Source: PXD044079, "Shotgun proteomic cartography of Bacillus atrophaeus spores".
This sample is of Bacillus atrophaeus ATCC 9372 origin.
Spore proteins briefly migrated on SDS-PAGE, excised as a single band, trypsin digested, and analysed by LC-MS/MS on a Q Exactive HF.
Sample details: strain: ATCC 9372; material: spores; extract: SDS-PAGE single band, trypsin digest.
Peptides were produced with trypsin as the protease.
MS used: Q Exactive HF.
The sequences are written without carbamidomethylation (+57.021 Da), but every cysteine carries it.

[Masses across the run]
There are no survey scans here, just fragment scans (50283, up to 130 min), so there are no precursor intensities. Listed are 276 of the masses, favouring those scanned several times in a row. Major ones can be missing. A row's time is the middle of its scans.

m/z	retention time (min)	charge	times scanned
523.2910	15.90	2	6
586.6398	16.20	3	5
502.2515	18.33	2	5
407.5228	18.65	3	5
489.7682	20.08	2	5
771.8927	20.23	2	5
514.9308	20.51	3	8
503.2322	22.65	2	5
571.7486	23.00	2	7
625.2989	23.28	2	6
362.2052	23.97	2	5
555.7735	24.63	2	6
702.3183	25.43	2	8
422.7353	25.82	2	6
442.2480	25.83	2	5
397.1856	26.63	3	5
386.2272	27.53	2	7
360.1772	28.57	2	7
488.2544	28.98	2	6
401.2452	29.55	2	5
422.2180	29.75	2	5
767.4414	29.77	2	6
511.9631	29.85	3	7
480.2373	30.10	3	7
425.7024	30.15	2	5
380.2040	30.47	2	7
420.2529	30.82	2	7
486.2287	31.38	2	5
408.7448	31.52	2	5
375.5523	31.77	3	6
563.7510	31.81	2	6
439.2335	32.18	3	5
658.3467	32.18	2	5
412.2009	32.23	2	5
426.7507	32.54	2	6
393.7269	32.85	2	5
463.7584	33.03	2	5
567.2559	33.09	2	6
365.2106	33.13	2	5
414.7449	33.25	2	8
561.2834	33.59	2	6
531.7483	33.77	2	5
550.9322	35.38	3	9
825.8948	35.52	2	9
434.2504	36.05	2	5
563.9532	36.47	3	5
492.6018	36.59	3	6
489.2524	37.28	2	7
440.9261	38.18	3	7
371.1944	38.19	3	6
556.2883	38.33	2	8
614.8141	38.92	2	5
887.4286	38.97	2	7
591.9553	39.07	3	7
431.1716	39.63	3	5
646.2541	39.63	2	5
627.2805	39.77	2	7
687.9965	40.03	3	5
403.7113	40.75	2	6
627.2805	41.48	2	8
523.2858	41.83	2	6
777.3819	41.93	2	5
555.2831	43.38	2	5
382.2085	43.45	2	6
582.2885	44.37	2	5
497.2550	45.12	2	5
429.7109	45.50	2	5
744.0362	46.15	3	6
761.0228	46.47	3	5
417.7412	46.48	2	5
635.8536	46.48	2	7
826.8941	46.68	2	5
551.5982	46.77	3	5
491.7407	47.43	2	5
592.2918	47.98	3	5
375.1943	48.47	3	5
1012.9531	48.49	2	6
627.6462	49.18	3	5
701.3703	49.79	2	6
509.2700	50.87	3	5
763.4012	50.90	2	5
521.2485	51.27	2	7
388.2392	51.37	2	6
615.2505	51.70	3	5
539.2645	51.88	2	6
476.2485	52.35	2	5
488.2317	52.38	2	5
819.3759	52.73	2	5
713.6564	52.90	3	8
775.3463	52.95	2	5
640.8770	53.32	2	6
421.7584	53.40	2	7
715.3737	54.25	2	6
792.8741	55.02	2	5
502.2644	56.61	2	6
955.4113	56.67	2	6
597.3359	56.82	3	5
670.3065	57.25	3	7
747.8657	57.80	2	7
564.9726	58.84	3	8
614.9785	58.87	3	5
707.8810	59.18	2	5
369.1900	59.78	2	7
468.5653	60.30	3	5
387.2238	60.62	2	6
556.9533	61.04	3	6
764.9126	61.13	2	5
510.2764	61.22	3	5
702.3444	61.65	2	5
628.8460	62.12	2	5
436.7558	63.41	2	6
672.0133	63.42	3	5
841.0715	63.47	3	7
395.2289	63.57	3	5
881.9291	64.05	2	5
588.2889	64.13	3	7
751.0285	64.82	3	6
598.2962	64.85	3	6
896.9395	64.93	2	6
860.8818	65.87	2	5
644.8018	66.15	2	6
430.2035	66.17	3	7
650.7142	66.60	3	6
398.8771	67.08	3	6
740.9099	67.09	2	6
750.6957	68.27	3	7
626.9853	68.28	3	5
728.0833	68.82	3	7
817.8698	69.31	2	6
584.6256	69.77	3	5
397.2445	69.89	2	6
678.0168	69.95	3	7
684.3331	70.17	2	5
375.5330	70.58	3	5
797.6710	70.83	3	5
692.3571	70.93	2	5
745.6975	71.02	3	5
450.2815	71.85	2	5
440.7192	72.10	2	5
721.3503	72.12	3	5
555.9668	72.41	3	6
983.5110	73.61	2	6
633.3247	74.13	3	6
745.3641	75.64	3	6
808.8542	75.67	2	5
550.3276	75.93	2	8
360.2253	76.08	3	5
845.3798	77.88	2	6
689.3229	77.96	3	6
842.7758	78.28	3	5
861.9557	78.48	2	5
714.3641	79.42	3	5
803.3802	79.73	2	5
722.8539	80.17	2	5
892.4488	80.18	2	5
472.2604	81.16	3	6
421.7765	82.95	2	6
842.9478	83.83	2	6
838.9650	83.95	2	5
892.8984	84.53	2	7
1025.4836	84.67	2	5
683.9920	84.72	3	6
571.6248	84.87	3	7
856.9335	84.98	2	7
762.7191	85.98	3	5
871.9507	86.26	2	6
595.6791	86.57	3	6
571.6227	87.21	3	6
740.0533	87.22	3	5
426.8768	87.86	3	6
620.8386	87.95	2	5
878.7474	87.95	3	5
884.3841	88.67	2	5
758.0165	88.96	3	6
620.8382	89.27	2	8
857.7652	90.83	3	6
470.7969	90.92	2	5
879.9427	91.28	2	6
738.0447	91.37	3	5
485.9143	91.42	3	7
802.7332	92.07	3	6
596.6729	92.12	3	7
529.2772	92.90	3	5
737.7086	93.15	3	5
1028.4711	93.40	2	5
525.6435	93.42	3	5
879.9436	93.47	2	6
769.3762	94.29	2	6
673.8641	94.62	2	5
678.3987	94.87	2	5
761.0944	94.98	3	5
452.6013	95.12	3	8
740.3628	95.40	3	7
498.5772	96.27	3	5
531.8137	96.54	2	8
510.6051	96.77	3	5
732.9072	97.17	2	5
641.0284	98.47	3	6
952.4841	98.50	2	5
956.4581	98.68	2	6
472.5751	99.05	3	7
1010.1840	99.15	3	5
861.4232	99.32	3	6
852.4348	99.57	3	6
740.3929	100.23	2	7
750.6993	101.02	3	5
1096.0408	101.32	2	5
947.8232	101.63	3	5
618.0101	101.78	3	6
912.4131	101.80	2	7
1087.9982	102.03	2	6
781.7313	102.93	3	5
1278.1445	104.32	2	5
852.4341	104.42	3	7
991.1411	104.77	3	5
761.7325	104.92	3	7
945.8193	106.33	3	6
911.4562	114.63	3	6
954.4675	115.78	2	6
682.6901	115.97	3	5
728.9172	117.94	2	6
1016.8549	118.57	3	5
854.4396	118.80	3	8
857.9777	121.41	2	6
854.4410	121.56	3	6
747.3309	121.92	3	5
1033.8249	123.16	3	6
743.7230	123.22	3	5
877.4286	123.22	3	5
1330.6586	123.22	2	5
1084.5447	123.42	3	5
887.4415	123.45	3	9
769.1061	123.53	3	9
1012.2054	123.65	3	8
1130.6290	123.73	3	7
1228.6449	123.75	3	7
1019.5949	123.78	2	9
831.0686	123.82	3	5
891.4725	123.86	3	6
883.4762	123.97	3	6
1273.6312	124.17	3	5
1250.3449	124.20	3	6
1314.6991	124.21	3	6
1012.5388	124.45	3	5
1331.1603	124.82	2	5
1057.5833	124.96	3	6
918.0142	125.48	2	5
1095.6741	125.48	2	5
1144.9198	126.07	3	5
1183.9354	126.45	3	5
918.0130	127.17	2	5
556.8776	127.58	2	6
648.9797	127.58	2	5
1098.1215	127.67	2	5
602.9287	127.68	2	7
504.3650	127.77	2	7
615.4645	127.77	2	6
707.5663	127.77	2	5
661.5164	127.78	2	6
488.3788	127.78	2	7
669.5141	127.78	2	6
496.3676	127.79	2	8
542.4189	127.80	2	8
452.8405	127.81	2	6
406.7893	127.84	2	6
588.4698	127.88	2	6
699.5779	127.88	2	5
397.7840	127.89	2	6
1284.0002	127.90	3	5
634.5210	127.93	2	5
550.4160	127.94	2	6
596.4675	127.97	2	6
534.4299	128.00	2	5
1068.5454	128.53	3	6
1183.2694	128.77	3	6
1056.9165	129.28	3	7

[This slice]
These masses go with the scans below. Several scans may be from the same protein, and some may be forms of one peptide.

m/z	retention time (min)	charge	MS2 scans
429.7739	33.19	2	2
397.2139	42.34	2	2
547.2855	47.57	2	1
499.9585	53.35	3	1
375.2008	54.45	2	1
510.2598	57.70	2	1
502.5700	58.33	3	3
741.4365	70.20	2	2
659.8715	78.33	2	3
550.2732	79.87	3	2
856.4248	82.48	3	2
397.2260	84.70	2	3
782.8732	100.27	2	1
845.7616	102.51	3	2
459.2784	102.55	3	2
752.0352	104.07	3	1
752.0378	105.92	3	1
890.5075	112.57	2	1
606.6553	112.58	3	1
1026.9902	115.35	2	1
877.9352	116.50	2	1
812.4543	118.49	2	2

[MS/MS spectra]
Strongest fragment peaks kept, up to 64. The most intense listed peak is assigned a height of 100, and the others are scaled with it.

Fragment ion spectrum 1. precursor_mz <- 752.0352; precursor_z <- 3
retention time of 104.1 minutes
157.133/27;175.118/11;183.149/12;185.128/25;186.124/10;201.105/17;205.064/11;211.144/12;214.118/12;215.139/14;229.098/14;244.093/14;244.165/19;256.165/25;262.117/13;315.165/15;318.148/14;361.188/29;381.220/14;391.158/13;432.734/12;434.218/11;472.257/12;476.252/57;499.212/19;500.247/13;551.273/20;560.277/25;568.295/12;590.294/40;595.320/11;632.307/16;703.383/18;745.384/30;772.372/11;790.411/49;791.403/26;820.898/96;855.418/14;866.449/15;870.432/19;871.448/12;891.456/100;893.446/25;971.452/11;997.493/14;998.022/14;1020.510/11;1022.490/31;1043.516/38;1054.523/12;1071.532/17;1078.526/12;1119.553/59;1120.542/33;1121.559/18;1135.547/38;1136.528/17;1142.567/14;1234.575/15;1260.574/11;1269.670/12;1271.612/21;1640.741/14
Peak labels: 476.252 -> y4, 590.294 -> y5, 703.383 -> y6, 790.411 -> y7, 891.456 -> y8, 1022.490 -> y9, 1119.553 -> y10, 560.277 -> y10^2, 1234.575 -> y11, 186.124 -> b2, 315.165 -> b3, 632.307 -> b6, 745.384 -> b7, 1020.510 -> b9, 1135.547 -> b10, 361.188 -> y3-H2O, 551.273 -> y10-H2O^2, 201.105 -> internal PM-CO, 205.064 -> internal GM[Oxidation], 229.098 -> internal PM, 244.093 -> internal QD, 318.148 -> internal IGM[Oxidation], 391.158 -> internal FQD
Putative peptide: GKEIGM[Oxidation]IFQDPMTSLNPTMK [99%]
Likely co-fragmented peptide: GVVNFVPGSGAEVGDYLVDHPK/3 at m/z 752.72, with 244.165 -> y2, 256.165 -> b3, 381.220 -> y3, 595.320 -> y5, 1043.516 -> y9

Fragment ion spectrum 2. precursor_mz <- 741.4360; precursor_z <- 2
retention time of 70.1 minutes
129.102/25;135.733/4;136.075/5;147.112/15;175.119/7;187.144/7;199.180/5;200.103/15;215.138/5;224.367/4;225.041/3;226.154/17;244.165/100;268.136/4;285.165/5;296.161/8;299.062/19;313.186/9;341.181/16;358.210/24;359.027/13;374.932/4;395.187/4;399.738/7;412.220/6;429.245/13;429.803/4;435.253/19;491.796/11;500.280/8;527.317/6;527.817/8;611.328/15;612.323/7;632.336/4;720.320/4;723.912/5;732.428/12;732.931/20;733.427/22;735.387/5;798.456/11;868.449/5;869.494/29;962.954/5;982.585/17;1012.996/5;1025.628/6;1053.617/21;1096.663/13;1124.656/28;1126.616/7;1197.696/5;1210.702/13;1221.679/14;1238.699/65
Peak labels: 147.112 -> y1, 244.165 -> y2, 358.210 -> y3, 429.245 -> y4, 500.280 -> y5, 1197.696 -> y12, 285.165 -> b2, 798.456 -> b7, 399.738 -> b7^2, 869.494 -> b8, 435.253 -> b8^2, 982.585 -> b9, 491.796 -> b9^2, 1053.617 -> b10, 527.317 -> b10^2, 1124.656 -> b11, 1238.699 -> b12, 129.102 -> y1-H2O, 226.154 -> y2-H2O, 341.181 -> y3-NH3, 412.220 -> y4-NH3, 268.136 -> b2-NH3, 1221.679 -> b12-NH3, 1025.628 -> a10, 1096.663 -> a11, 1210.702 -> a12, 732.428 -> prec-H2O^2, 527.817 -> b10^2 isotope, 732.931 -> prec-H2O^2 isotope, 733.427 -> prec-H2O^2 2nd isotope
Putative peptide: QRVVIAMALAANPK [99%]

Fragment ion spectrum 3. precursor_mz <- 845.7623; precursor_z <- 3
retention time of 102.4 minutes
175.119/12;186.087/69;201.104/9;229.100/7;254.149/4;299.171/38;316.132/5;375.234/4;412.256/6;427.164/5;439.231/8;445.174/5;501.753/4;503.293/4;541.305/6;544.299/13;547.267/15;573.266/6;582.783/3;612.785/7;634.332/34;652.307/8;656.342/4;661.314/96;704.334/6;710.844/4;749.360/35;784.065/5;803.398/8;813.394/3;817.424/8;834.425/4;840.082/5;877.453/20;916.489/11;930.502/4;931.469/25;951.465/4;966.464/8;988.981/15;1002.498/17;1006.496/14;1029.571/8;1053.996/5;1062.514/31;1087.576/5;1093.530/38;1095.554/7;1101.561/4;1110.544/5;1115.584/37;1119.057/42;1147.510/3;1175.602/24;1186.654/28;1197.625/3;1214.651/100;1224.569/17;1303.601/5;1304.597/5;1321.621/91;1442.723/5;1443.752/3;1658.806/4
Peak labels: 175.119 -> y1, 375.234 -> y3, 503.293 -> y4, 634.332 -> y5, 749.360 -> y6, 877.453 -> y7, 439.231 -> y7^2, 1006.496 -> y8, 1093.530 -> y9, 547.267 -> y9^2, 1224.569 -> y10, 612.785 -> y10^2, 1321.621 -> y11, 661.314 -> y11^2, 710.844 -> y12^2, 931.469 -> y16^2, 988.981 -> y17^2, 1062.514 -> y18^2, 1119.057 -> y19^2, 1175.602 -> y20^2, 784.065 -> y20^3, 186.087 -> b2, 299.171 -> b3, 412.256 -> b4, 1002.498 -> b9, 501.753 -> b9^2, 1115.584 -> b10, 1214.651 -> b11, 1658.806 -> b15, 951.465 -> b17^2, 1303.601 -> y11-H2O, 1304.597 -> y11-NH3, 652.307 -> y11-H2O^2, 1053.996 -> y18-NH3^2, 1110.544 -> y19-NH3^2, 656.342 -> b6-H2O, 1197.625 -> b11-NH3, 1186.654 -> a11, 840.082 -> prec-NH3^3, 201.104 -> internal PM-CO, 229.100 -> internal PM, 316.132 -> internal PMS, 445.174 -> internal PMSE, 573.266 -> internal PMSEK
Putative peptide: GQILFDGRDLVPMSEKDMQSIR [99%]

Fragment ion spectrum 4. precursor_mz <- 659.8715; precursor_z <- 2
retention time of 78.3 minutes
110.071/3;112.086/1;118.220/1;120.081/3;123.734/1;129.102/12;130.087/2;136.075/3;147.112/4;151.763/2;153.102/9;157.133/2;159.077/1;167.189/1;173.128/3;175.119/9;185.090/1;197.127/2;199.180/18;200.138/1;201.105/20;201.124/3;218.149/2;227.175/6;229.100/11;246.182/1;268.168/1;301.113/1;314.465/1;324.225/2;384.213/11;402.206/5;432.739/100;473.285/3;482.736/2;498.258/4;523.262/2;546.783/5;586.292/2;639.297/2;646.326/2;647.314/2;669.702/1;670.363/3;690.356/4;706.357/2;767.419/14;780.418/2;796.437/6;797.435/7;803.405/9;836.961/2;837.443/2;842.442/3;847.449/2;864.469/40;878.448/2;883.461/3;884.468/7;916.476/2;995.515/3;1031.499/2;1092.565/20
Peak labels: 175.119 -> y1, 670.363 -> y5, 767.419 -> y6, 384.213 -> y6^2, 864.469 -> y7, 432.739 -> y7^2, 995.515 -> y8, 498.258 -> y8^2, 1092.565 -> y9, 546.783 -> y9^2, 227.175 -> b2, 324.225 -> b3, 847.449 -> y7-NH3, 199.180 -> a2, 201.105 -> internal PM-CO, 229.100 -> internal PM, 690.356 -> internal PPGYFK, 112.086 -> Imm-R-NH3, 120.081 -> Imm-F, 136.075 -> Imm-Y
Putative peptide: LIPMPPGYFKR [99%]

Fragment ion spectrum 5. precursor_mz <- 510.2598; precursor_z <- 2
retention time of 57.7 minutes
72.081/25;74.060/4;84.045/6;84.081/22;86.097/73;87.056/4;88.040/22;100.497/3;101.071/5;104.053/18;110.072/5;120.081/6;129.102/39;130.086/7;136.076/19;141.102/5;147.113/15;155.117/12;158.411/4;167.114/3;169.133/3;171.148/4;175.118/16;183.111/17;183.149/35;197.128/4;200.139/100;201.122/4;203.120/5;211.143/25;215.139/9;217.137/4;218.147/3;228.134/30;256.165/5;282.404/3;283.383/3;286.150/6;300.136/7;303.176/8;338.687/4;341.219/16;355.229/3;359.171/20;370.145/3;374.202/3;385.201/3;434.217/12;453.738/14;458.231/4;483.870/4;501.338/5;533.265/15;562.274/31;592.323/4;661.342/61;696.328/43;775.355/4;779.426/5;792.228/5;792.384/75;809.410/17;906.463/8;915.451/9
Peak labels: 175.118 -> y1, 303.176 -> y2, 434.217 -> y3, 562.274 -> y4, 661.342 -> y5, 792.384 -> y6, 228.134 -> b2, 359.171 -> b3, 286.150 -> y2-NH3, 775.355 -> y6-NH3, 87.056 -> a1, 200.139 -> a2, 72.081 -> Imm-V, 84.045 -> Imm-Q-NH3, 86.097 -> Imm-L/I, 101.071 -> Imm-Q, 104.053 -> Imm-M
Putative peptide: NLMVQMQR [99%]

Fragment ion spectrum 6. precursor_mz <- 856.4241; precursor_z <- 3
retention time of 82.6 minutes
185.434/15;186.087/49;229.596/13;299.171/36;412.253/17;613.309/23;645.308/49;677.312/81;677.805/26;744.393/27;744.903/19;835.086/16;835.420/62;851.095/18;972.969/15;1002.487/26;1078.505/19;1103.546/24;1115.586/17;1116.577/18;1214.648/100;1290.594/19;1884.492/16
Relative to scan 3, the neutral mass is about 31.99 Da heavier. The peaks in common include that scan's b2, b3, b4, b9, b10 and b11. Moved by the same mass, divided by the ion's charge: that scan's y11^2 to 677.312, y18^2 to 1078.505.
Peak labels: 677.312 -> y11^2, 1078.505 -> y18^2, 186.087 -> b2, 299.171 -> b3, 412.253 -> b4, 1002.487 -> b9, 1115.586 -> b10, 1214.648 -> b11, 645.308 -> y11-CH4SO^2, 835.086 -> prec-CH4SO^3
Putative peptide: GQILFDGRDLVPM[Oxidation]SEKDM[Oxidation]QSIR [90%]

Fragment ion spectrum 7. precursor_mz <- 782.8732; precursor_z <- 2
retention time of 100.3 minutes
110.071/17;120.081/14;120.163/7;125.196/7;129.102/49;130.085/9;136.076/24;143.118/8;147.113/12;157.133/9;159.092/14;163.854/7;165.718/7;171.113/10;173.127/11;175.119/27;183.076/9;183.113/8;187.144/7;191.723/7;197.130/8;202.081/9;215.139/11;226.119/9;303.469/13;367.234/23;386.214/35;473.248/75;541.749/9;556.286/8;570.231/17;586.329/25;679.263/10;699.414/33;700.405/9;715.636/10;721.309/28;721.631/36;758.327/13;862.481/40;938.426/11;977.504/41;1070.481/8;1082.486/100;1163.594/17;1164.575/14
Peak labels: 175.119 -> y1, 386.214 -> y3, 473.248 -> y4, 586.329 -> y5, 699.414 -> y6, 862.481 -> y7, 977.504 -> y8, 1163.594 -> y9, 183.076 -> b2-H2O, 570.231 -> b5-H2O, 202.081 -> internal SN, 136.076 -> Imm-Y, 159.092 -> Imm-W
Putative peptide: EASNWDYLISPNR [99%]

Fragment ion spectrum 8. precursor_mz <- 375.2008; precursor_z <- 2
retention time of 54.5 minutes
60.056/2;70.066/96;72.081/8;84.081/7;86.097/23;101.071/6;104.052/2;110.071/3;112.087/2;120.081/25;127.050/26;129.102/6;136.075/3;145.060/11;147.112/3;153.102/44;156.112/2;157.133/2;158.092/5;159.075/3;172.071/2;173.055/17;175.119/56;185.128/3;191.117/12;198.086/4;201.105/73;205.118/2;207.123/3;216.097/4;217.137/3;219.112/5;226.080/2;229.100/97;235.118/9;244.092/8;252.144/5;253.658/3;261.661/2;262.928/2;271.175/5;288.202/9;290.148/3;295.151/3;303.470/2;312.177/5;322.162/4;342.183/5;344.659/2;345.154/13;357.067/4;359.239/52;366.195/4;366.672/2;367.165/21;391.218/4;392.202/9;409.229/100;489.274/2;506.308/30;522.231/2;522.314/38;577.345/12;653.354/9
Peak labels: 175.119 -> y1, 288.202 -> y2, 359.239 -> y3, 506.308 -> y4, 253.658 -> y4^2, 577.345 -> y5, 173.055 -> b2, 244.092 -> b3, 158.092 -> y1-NH3, 271.175 -> y2-NH3, 226.080 -> b3-H2O, 145.060 -> a2, 216.097 -> a3, 366.195 -> prec-H2O^2, 290.148 -> internal AFA, 86.097 -> Imm-L/I, 112.087 -> Imm-R-NH3, 120.081 -> Imm-F
Putative peptide: GDAFALR [99%]

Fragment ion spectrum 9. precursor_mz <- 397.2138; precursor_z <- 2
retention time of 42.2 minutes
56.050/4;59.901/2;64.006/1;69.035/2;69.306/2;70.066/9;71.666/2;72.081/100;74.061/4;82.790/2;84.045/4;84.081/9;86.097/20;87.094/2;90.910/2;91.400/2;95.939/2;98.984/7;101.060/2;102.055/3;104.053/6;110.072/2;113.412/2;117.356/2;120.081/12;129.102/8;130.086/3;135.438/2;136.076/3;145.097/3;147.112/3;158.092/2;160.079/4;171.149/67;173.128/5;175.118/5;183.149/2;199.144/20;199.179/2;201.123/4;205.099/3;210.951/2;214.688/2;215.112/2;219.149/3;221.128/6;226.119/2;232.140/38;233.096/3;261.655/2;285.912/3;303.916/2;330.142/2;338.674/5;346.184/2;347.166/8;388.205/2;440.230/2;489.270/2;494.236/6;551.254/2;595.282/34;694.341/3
Peak labels: 175.118 -> y1, 232.140 -> y2, 347.166 -> y3, 494.236 -> y4, 595.282 -> y5, 199.144 -> b2, 158.092 -> y1-NH3, 215.112 -> y2-NH3, 330.142 -> y3-NH3, 338.674 -> y6-H2O^2, 171.149 -> a2, 388.205 -> prec-H2O^2, 173.128 -> internal VT-CO, 201.123 -> internal VT, 72.081 -> Imm-V, 74.061 -> Imm-T, 120.081 -> Imm-F
Putative peptide: VVTFDGR [99%]

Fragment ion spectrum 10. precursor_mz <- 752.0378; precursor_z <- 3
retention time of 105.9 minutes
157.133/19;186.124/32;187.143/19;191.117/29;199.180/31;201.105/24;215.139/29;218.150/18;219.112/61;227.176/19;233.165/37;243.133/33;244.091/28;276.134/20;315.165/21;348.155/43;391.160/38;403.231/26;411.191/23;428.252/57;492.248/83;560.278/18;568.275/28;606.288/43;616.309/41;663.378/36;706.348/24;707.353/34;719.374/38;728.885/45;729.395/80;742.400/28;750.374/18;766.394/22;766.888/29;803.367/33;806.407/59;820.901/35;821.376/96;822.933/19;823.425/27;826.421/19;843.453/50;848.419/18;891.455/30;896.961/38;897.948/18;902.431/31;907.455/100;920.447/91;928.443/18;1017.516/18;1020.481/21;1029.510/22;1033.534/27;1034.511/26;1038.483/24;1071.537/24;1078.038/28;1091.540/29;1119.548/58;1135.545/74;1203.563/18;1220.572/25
Peak labels: 492.248 -> y4, 606.288 -> y5, 719.374 -> y6, 806.407 -> y7, 907.455 -> y8, 1135.545 -> y10, 568.275 -> y10^2, 186.124 -> b2, 315.165 -> b3, 428.252 -> b4, 616.309 -> b6, 729.395 -> b7, 1119.548 -> b10, 560.278 -> b10^2, 843.453 -> y8-CH4SO, 1020.481 -> y9-H2O, 391.160 -> internal FQD
Putative peptide: GKEIGMIFQDPMTSLNPTM[Oxidation]K [99%]

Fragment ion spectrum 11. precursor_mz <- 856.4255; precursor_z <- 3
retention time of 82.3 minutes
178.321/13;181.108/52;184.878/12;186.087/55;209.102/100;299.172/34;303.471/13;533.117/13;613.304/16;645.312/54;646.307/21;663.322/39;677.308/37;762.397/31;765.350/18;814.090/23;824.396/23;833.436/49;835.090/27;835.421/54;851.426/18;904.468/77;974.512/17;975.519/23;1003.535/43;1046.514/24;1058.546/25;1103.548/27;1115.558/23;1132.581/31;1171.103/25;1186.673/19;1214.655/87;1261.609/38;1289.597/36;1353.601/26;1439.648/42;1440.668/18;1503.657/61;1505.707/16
The same precursor as scan 6 and at about the same time. The peaks in common include that scan's b2, b3, b11 and y11^2.
Peak labels: 765.350 -> y6, 1353.601 -> y11, 677.308 -> y11^2, 186.087 -> b2, 299.172 -> b3, 1214.655 -> b11, 645.312 -> y11-CH4SO^2, 835.090 -> prec-CH4SO^3, 835.421 -> prec-CH4SO^3 isotope
Putative peptide: GQILFDGRDLVPM[Oxidation]SEKDM[Oxidation]QSIR [60%]; else other [40%]

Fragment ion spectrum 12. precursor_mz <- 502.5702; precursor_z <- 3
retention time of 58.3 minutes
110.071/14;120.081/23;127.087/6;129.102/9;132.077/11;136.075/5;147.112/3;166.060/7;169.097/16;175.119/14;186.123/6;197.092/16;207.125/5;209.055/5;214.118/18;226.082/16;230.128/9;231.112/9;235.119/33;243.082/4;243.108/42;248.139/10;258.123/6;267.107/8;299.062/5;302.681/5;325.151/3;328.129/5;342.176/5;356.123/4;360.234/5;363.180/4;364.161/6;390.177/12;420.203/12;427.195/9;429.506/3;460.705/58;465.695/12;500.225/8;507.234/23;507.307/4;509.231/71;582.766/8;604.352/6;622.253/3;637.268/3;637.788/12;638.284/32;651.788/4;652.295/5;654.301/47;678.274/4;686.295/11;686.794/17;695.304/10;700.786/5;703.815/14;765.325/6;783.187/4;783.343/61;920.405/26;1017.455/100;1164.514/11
Peak labels: 175.119 -> y1, 363.180 -> y3, 420.203 -> y4, 507.234 -> y5, 654.301 -> y6, 783.343 -> y7, 920.405 -> y8, 460.705 -> y8^2, 1017.455 -> y9, 509.231 -> y9^2, 1164.514 -> y10, 582.766 -> y10^2, 703.815 -> y12^2, 214.118 -> b2, 342.176 -> b3, 637.268 -> y6-NH3, 765.325 -> y7-H2O, 500.225 -> y9-H2O^2, 637.788 -> y11-H2O^2, 638.284 -> y11-NH3^2, 695.304 -> y12-NH3^2, 197.092 -> b2-NH3, 325.151 -> b3-NH3, 186.123 -> a2, 207.125 -> internal PH-CO, 235.119 -> internal PH, 243.108 -> internal NQ, 267.107 -> internal HE, 364.161 -> internal PHE, 390.177 -> internal NQF, 110.071 -> Imm-H, 120.081 -> Imm-F
Putative peptide: VNQFPHEFSGGMR [99%]

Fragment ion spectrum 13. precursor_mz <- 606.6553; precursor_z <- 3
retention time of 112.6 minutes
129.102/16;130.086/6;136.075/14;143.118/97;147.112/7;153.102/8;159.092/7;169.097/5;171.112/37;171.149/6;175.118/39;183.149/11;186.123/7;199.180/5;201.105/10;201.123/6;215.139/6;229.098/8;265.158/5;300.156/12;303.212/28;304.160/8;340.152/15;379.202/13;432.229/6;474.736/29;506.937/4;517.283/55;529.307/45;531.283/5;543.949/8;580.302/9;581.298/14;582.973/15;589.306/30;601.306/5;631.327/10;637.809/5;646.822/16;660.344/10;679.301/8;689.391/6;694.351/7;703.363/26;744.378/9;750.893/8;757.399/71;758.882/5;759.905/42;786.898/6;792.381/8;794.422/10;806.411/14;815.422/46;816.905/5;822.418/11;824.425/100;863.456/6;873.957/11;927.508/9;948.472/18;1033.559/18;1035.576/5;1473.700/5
Peak labels: 175.118 -> y1, 303.212 -> y2, 529.307 -> y4, 265.158 -> y4^2, 660.344 -> y5, 757.399 -> y6, 379.202 -> y6^2, 927.508 -> y8, 646.822 -> y11^2, 703.363 -> y12^2, 759.905 -> y13^2, 506.937 -> y13^3, 824.425 -> y14^2, 873.957 -> y15^2, 582.973 -> y15^3, 171.112 -> b2, 300.156 -> b3, 679.301 -> b6, 792.381 -> b7, 948.472 -> b9, 822.418 -> b15^2, 637.809 -> y11-H2O^2, 694.351 -> y12-H2O^2, 750.893 -> y13-H2O^2, 815.422 -> y14-H2O^2, 153.102 -> b2-H2O, 143.118 -> a2, 201.105 -> internal PM-CO, 229.098 -> internal PM
Putative peptide: AVELLDLVGIPMPEKR plus a calcium ion in place of two protons (+37.947 Da), site not determined [90%]

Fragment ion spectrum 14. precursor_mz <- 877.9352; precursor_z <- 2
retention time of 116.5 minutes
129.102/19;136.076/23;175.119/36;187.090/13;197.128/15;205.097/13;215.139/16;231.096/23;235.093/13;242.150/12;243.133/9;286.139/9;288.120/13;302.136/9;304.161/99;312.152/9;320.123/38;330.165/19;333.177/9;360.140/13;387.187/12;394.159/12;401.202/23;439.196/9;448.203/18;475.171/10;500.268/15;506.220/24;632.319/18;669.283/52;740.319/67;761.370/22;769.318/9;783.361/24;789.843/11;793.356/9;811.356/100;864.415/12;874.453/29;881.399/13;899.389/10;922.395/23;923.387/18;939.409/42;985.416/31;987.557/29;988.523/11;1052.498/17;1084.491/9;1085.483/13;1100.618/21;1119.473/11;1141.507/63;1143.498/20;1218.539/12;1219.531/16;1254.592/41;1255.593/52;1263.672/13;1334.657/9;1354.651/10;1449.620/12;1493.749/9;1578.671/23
Peak labels: 175.119 -> y1, 783.361 -> y6, 985.416 -> y8, 1084.491 -> y9, 1141.507 -> y10, 1254.592 -> y11, 215.139 -> b2, 330.165 -> b3, 401.202 -> b4, 500.268 -> b5, 197.128 -> b2-H2O, 312.152 -> b3-H2O, 286.139 -> internal DAV, 288.120 -> internal TDA, 302.136 -> internal VSD, 387.187 -> internal TDAV, 1255.593 -> y11 isotope
Putative peptide: LTDAVLGVSDWMFSGR at M+1 [99%]

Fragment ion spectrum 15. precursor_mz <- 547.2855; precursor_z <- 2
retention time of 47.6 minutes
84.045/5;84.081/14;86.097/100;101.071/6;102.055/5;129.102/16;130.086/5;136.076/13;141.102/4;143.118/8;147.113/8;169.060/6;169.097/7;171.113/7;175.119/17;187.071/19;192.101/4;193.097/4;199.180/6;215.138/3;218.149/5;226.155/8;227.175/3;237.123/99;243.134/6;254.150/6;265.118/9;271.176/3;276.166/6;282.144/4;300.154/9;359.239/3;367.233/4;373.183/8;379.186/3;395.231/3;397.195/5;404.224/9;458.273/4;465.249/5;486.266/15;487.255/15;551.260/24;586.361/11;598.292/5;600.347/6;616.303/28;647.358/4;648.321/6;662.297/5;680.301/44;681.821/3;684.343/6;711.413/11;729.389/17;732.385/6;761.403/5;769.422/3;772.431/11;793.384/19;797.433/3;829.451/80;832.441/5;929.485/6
Peak labels: 175.119 -> y1, 359.239 -> y3, 586.361 -> y5, 772.431 -> y7, 829.451 -> y8, 265.118 -> b2, 271.176 -> y2-NH3, 237.123 -> a2, 84.045 -> Imm-E-H2O, 86.097 -> Imm-L/I, 101.071 -> Imm-Q, 102.055 -> Imm-E, 136.076 -> Imm-Y
Putative peptide: TYGGEVQAIR [99%]
Likely co-fragmented peptide: EGLLEM[Oxidation]QTR/2 at m/z 546.77, with 187.071 -> b2, 276.166 -> y2, 300.154 -> b3, 404.224 -> y3, 551.260 -> y4, 680.301 -> y5, 793.384 -> y6

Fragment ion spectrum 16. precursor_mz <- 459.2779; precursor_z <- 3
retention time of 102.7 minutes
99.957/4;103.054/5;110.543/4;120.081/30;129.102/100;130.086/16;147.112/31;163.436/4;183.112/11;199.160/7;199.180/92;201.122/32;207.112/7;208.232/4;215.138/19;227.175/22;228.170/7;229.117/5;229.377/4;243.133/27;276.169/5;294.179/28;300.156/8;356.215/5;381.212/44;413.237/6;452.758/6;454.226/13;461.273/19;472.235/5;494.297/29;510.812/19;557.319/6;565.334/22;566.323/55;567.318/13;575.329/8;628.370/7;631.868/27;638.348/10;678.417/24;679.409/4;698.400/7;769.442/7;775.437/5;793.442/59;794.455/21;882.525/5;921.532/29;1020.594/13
Peak labels: 147.112 -> y1, 294.179 -> y2, 381.212 -> y3, 494.297 -> y4, 565.334 -> y5, 678.417 -> y6, 793.442 -> y7, 921.532 -> y8, 461.273 -> y8^2, 1020.594 -> y9, 510.812 -> y9^2, 575.329 -> y10^2, 631.868 -> y11^2, 227.175 -> b2, 356.215 -> b3, 698.400 -> b6, 882.525 -> b8, 129.102 -> y1-H2O, 130.086 -> y1-NH3, 276.169 -> y2-H2O, 775.437 -> y7-H2O, 452.758 -> y8-NH3^2, 566.323 -> y10-H2O^2, 794.455 -> b7-NH3, 199.180 -> a2, 183.112 -> internal IS-H2O, 201.122 -> internal IS, 215.138 -> internal LE-CO, 228.170 -> internal VK, 229.117 -> internal EV, 243.133 -> internal LE, 300.156 -> internal DLA, 413.237 -> internal DLAI, 472.235 -> internal EVKD, 120.081 -> Imm-F
Putative peptide: LLEVKDLAISFK [99%]

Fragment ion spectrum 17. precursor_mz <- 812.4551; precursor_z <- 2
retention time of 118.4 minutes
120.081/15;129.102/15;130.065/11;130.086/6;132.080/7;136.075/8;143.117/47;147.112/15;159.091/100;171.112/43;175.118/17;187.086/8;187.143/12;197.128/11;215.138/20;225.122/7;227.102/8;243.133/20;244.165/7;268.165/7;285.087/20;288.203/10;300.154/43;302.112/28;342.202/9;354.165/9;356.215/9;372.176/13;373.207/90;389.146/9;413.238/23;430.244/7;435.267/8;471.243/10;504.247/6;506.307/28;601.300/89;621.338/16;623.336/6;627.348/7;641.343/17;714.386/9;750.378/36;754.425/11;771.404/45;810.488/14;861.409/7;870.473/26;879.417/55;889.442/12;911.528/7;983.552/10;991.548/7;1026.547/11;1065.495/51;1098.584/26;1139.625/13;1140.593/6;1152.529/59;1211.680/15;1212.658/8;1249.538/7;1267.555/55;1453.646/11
Compared with scan 13, this peptide measures about 194.05 Da lighter. Shared peaks include that scan's b2 and b3. Shifted by that mass: that scan's b9 to 754.425 (b7 here).
Peak labels: 147.112 -> y1, 373.207 -> y3, 504.247 -> y4, 601.300 -> y5, 714.386 -> y6, 771.404 -> y7, 870.473 -> y8, 983.552 -> y9, 1098.584 -> y10, 171.112 -> b2, 300.154 -> b3, 413.238 -> b4, 641.343 -> b6, 754.425 -> b7, 129.102 -> y1-H2O, 130.086 -> y1-NH3, 623.336 -> b6-H2O, 143.117 -> a2, 268.165 -> internal GIP, 342.202 -> internal VEL, 356.215 -> internal ELL, 471.243 -> internal ELLD
Putative peptide: AVELLDLVGIPMPEK [99%]
Likely co-fragmented peptide: GLWDSWEEDAFIR/2 at m/z 812.38, with 175.118 -> y1, 288.203 -> y2, 435.267 -> y3, 506.307 -> y4, 750.378 -> y6, 879.417 -> y7, 1065.495 -> y8, 1152.529 -> y9, 1267.555 -> y10

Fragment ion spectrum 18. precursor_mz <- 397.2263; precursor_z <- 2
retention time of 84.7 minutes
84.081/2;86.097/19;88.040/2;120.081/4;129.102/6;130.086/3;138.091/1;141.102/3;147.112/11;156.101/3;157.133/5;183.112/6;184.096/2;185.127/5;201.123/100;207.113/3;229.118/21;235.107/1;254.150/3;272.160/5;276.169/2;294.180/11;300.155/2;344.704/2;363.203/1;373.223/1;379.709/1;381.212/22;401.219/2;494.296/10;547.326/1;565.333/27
Relative to scan 16, the neutral mass is about 582.37 Da lighter. Recurring here: scan 16's y1, y2, y3, y4 and y5. Moved by the same mass: scan 16's b8 to 300.155 (b3 here).
Peak labels: 147.112 -> y1, 294.180 -> y2, 381.212 -> y3, 494.296 -> y4, 565.333 -> y5, 229.118 -> b2, 300.155 -> b3, 129.102 -> y1-H2O, 130.086 -> y1-NH3, 276.169 -> y2-H2O, 363.203 -> y3-H2O, 547.326 -> y5-H2O, 88.040 -> a1, 201.123 -> a2, 272.160 -> a3, 157.133 -> internal LA-CO, 185.127 -> internal LA, 207.113 -> internal SF-CO, 235.107 -> internal SF, 84.081 -> Imm-K-NH3, 86.097 -> Imm-L/I, 120.081 -> Imm-F
Putative peptide: DLAISFK [99%]

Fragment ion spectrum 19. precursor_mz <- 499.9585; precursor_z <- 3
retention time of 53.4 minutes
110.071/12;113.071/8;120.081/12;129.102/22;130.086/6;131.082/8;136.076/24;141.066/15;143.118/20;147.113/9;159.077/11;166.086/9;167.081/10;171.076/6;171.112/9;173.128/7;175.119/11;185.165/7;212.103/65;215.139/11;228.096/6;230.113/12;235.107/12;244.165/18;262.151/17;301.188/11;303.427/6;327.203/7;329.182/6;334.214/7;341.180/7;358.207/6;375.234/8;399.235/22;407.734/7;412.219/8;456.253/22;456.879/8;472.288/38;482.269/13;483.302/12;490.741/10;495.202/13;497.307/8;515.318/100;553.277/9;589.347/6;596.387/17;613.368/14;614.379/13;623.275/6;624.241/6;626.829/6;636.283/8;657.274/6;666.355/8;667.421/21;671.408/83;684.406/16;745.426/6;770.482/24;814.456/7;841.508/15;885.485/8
Compared with scan 2, this peptide measures about 16.00 Da heavier. Shared peaks include scan 2's y1, y2 and y3. Shifted by that mass, divided by the ion's charge: that scan's b7 to 814.456, b7^2 to 407.734, b8 to 885.485.
Peak labels: 147.113 -> y1, 244.165 -> y2, 358.207 -> y3, 613.368 -> y6, 684.406 -> y7, 483.302 -> b4, 596.387 -> b5, 667.421 -> b6, 334.214 -> b6^2, 814.456 -> b7, 407.734 -> b7^2, 885.485 -> b8, 129.102 -> y1-H2O, 130.086 -> y1-NH3, 341.180 -> y3-NH3, 412.219 -> y4-NH3
Putative peptide: QRVVIAM[Oxidation]ALAANPK [99%]

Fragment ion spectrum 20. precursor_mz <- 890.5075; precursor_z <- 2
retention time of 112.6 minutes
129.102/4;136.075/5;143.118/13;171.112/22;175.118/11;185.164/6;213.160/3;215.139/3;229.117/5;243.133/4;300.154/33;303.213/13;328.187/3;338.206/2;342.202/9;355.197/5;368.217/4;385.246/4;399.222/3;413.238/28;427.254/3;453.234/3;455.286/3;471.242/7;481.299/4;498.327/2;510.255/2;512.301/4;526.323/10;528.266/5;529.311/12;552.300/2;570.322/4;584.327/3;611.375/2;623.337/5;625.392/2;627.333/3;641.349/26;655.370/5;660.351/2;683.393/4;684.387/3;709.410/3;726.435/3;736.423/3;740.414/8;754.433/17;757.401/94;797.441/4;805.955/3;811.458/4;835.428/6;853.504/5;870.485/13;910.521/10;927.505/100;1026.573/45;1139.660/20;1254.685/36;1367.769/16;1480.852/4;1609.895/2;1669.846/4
Compared with scan 13, this peptide measures about 37.94 Da lighter. The peaks in common include that scan's b2, b3, y1, y2, y4, y5, y6 and y8. Shifted by that mass, divided by the ion's charge: scan 13's b6 to 641.349, b7 to 754.433, b9 to 910.521, y12^2 to 684.387.
Peak labels: 175.118 -> y1, 303.213 -> y2, 529.311 -> y4, 660.351 -> y5, 757.401 -> y6, 870.485 -> y7, 927.505 -> y8, 1026.573 -> y9, 1139.660 -> y10, 1254.685 -> y11, 1367.769 -> y12, 684.387 -> y12^2, 1480.852 -> y13, 1609.895 -> y14, 171.112 -> b2, 300.154 -> b3, 413.238 -> b4, 526.323 -> b5, 641.349 -> b6, 754.433 -> b7, 853.504 -> b8, 910.521 -> b9, 623.337 -> b6-H2O, 736.423 -> b7-H2O, 143.118 -> a2, 385.246 -> a4, 498.327 -> a5, 726.435 -> a7, 185.164 -> internal LV-CO, 213.160 -> internal LV, 215.139 -> internal EL-CO, 229.117 -> internal VE, 243.133 -> internal EL, 328.187 -> internal DLV, 342.202 -> internal VEL, 355.197 -> internal PEK, 455.286 -> internal VELL, 471.242 -> internal ELLD
Putative peptide: AVELLDLVGIPMPEKR [99%]

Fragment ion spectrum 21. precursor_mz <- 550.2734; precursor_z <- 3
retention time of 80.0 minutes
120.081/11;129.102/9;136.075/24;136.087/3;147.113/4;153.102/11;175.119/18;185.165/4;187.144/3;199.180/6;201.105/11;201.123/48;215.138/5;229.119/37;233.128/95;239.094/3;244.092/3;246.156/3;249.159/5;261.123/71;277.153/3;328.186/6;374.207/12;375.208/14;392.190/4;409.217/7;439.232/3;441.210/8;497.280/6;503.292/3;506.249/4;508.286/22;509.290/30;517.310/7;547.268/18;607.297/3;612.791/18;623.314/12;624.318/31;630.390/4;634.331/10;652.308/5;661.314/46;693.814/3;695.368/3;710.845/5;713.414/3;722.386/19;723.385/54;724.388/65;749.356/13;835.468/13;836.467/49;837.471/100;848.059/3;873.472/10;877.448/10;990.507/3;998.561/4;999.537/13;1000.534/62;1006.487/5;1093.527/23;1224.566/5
Relative to scan 3, the neutral mass is about 886.47 Da lighter. The peaks in common include scan 3's y7^2, y8, y9, y9^2, y10, y10^2, y11^2 and y12^2. Moved by the same mass: that scan's b10 to 229.119 (b2 here), b11 to 328.186 (b3 here).
Peak labels: 175.119 -> y1, 503.292 -> y4, 634.331 -> y5, 749.356 -> y6, 877.448 -> y7, 439.232 -> y7^2, 1006.487 -> y8, 1093.527 -> y9, 547.268 -> y9^2, 1224.566 -> y10, 612.791 -> y10^2, 661.314 -> y11^2, 441.210 -> y11^3, 710.845 -> y12^2, 229.119 -> b2, 328.186 -> b3, 652.308 -> y11-H2O^2, 201.123 -> a2
Putative peptide: DLVPMSEKDMQSIR [99%]

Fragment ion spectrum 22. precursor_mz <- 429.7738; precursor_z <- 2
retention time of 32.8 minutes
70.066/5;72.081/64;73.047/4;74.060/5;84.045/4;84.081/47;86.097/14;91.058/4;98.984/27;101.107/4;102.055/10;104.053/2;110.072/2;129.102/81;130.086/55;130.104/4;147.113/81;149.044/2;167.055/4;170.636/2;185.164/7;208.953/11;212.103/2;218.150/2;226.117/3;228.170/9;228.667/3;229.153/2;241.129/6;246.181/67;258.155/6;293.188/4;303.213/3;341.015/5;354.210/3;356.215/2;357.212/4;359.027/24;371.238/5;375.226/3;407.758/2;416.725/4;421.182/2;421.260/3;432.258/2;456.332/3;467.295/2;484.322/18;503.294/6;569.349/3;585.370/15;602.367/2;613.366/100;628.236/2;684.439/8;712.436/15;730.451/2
Peak labels: 147.113 -> y1, 246.181 -> y2, 375.226 -> y3, 258.155 -> b2, 371.238 -> b3, 484.322 -> b4, 613.366 -> b5, 712.436 -> b6, 129.102 -> y1-H2O, 130.086 -> y1-NH3, 228.170 -> y2-H2O, 229.153 -> y2-NH3, 357.212 -> y3-H2O, 241.129 -> b2-NH3, 354.210 -> b3-NH3, 467.295 -> b4-NH3, 74.060 -> a1, 456.332 -> a4, 585.370 -> a5, 684.439 -> a6, 421.260 -> prec-NH3^2, 356.215 -> internal LLE, 72.081 -> Imm-V, 84.045 -> Imm-E-H2O, 84.081 -> Imm-K-NH3, 86.097 -> Imm-L/I, 101.107 -> Imm-K, 102.055 -> Imm-E, 130.104 -> y1-H2O isotope
Putative peptide: TRLLEVK [99%]

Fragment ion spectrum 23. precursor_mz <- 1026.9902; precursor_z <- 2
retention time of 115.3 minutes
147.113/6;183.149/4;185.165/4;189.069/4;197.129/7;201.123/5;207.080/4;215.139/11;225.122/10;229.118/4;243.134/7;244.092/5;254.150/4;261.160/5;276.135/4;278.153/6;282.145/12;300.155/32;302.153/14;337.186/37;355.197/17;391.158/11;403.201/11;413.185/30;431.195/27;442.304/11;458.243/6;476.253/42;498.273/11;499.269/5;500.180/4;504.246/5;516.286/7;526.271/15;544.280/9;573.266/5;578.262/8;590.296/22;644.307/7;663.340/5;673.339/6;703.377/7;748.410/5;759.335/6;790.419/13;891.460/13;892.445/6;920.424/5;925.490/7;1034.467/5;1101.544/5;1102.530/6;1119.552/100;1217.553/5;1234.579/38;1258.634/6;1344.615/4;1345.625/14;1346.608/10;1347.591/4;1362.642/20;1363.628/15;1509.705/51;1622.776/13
Against scan 1, the neutral mass is about 201.12 Da lighter. The peaks in common include that scan's y4, y5, y6, y7, y8, y10 and y11. Moved by the same mass: that scan's b6 to 431.195 (b4 here), b7 to 544.280 (b5 here).
Peak labels: 147.113 -> y1, 278.153 -> y2, 476.253 -> y4, 590.296 -> y5, 703.377 -> y6, 790.419 -> y7, 891.460 -> y8, 1119.552 -> y10, 1234.579 -> y11, 1362.642 -> y12, 1509.705 -> y13, 1622.776 -> y14, 243.134 -> b2, 300.155 -> b3, 431.195 -> b4, 544.280 -> b5, 458.243 -> y4-H2O, 573.266 -> y5-NH3, 1101.544 -> y10-H2O, 1102.530 -> y10-NH3, 1217.553 -> y11-NH3, 1344.615 -> y12-H2O, 225.122 -> b2-H2O, 282.145 -> b3-H2O, 413.185 -> b4-H2O, 526.271 -> b5-H2O, 673.339 -> b6-H2O, 215.139 -> a2, 403.201 -> a4, 516.286 -> a5, 189.069 -> internal GM, 201.123 -> internal SL, 244.092 -> internal QD, 261.160 -> internal IF, 276.135 -> internal FQ, 302.153 -> internal IGM, 391.158 -> internal FQD, 504.246 -> internal IFQD, 644.307 -> internal PMTSLN
Putative peptide: EIGMIFQDPMTSLNPTMK [99%]

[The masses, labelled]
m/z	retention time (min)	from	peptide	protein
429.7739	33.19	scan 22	TRLLEVK	Oligopeptide ABC transporter ATP-binding protein (A0ABM5LUV5)
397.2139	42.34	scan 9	VVTFDGR	Alpha/beta hydrolase fold protein (A0ABN3ZEI0)
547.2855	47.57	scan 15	TYGGEVQAIR	Oligopeptide ABC transporter ATP-binding protein (A0ABM5LUV5)
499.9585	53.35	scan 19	QRVVIAM[Oxidation]ALAANPK	Oligopeptide ABC transporter ATP-binding protein (A0ABM5LUV5)
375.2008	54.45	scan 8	GDAFALR	Oligopeptide ABC transporter ATP-binding protein (A0ABM5LUV5)
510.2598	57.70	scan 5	NLMVQMQR	Alpha/beta hydrolase fold protein (A0ABN3ZEI0)
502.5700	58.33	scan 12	VNQFPHEFSGGMR	Oligopeptide ABC transporter ATP-binding protein (A0ABM5LUV5)
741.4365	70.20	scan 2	QRVVIAMALAANPK	Oligopeptide ABC transporter ATP-binding protein (A0ABM5LUV5)
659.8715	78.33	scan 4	LIPMPPGYFKR	Oligopeptide ABC transporter ATP-binding protein (A0ABM5LUV5)
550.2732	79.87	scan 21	DLVPMSEKDMQSIR	Oligopeptide ABC transporter ATP-binding protein (A0ABM5LUV5)
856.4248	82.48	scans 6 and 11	GQILFDGRDLVPM[Oxidation]SEKDM[Oxidation]QSIR	Oligopeptide ABC transporter ATP-binding protein (A0ABM5LUV5)
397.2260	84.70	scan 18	DLAISFK	Oligopeptide ABC transporter ATP-binding protein (A0ABM5LUV5)
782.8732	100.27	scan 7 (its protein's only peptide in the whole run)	EASNWDYLISPNR	CDP-glycerol:polyglycerol phosphate glycero-phosphotransferase (Poly(Glycerol phosphate) polymerase) (A0ABN3ZEA7) (rests on one peptide)
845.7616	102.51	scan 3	GQILFDGRDLVPMSEKDMQSIR	Oligopeptide ABC transporter ATP-binding protein (A0ABM5LUV5)
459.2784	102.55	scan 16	LLEVKDLAISFK	Oligopeptide ABC transporter ATP-binding protein (A0ABM5LUV5)
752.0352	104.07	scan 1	GKEIGM[Oxidation]IFQDPMTSLNPTMK	Oligopeptide ABC transporter ATP-binding protein (A0ABM5LUV5)
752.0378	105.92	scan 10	GKEIGMIFQDPMTSLNPTM[Oxidation]K	Oligopeptide ABC transporter ATP-binding protein (A0ABM5LUV5)
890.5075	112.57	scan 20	AVELLDLVGIPMPEKR	Oligopeptide ABC transporter ATP-binding protein (A0ABM5LUV5)
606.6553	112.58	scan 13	AVELLDLVGIPMPEKR plus a calcium ion in place of two protons (+37.947 Da), site not determined	Oligopeptide ABC transporter ATP-binding protein (A0ABM5LUV5)
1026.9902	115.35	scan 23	EIGMIFQDPMTSLNPTMK	Oligopeptide ABC transporter ATP-binding protein (A0ABM5LUV5)
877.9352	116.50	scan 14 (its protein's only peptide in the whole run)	LTDAVLGVSDWMFSGR at M+1	ABC membrane transporter (ATP-binding protein) required for cytochrome bd function (A0ABM5M2Q4) (rests on one peptide)
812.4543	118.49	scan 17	AVELLDLVGIPMPEK	Oligopeptide ABC transporter ATP-binding protein (A0ABM5LUV5)

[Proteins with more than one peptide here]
- Scans 1, 2, 3, 4, 6, 8, 10, 12, 13, 15, 16, 17, 18, 19, 20, 21, 22 and 23: 14 peptides of Oligopeptide ABC transporter ATP-binding protein (BATR1942_03365, A0ABM5LUV5). These scans cover residues 2-25, 57-109, 133-175 and 286-292 of its 355 residues. Scan 11 may belong here too.
- Scans 5 and 9: 2 peptides of Alpha/beta hydrolase fold protein (BATR1942_08180, A0ABN3ZEI0). These scans cover residues 40-46 and 155-162 of its 249 residues.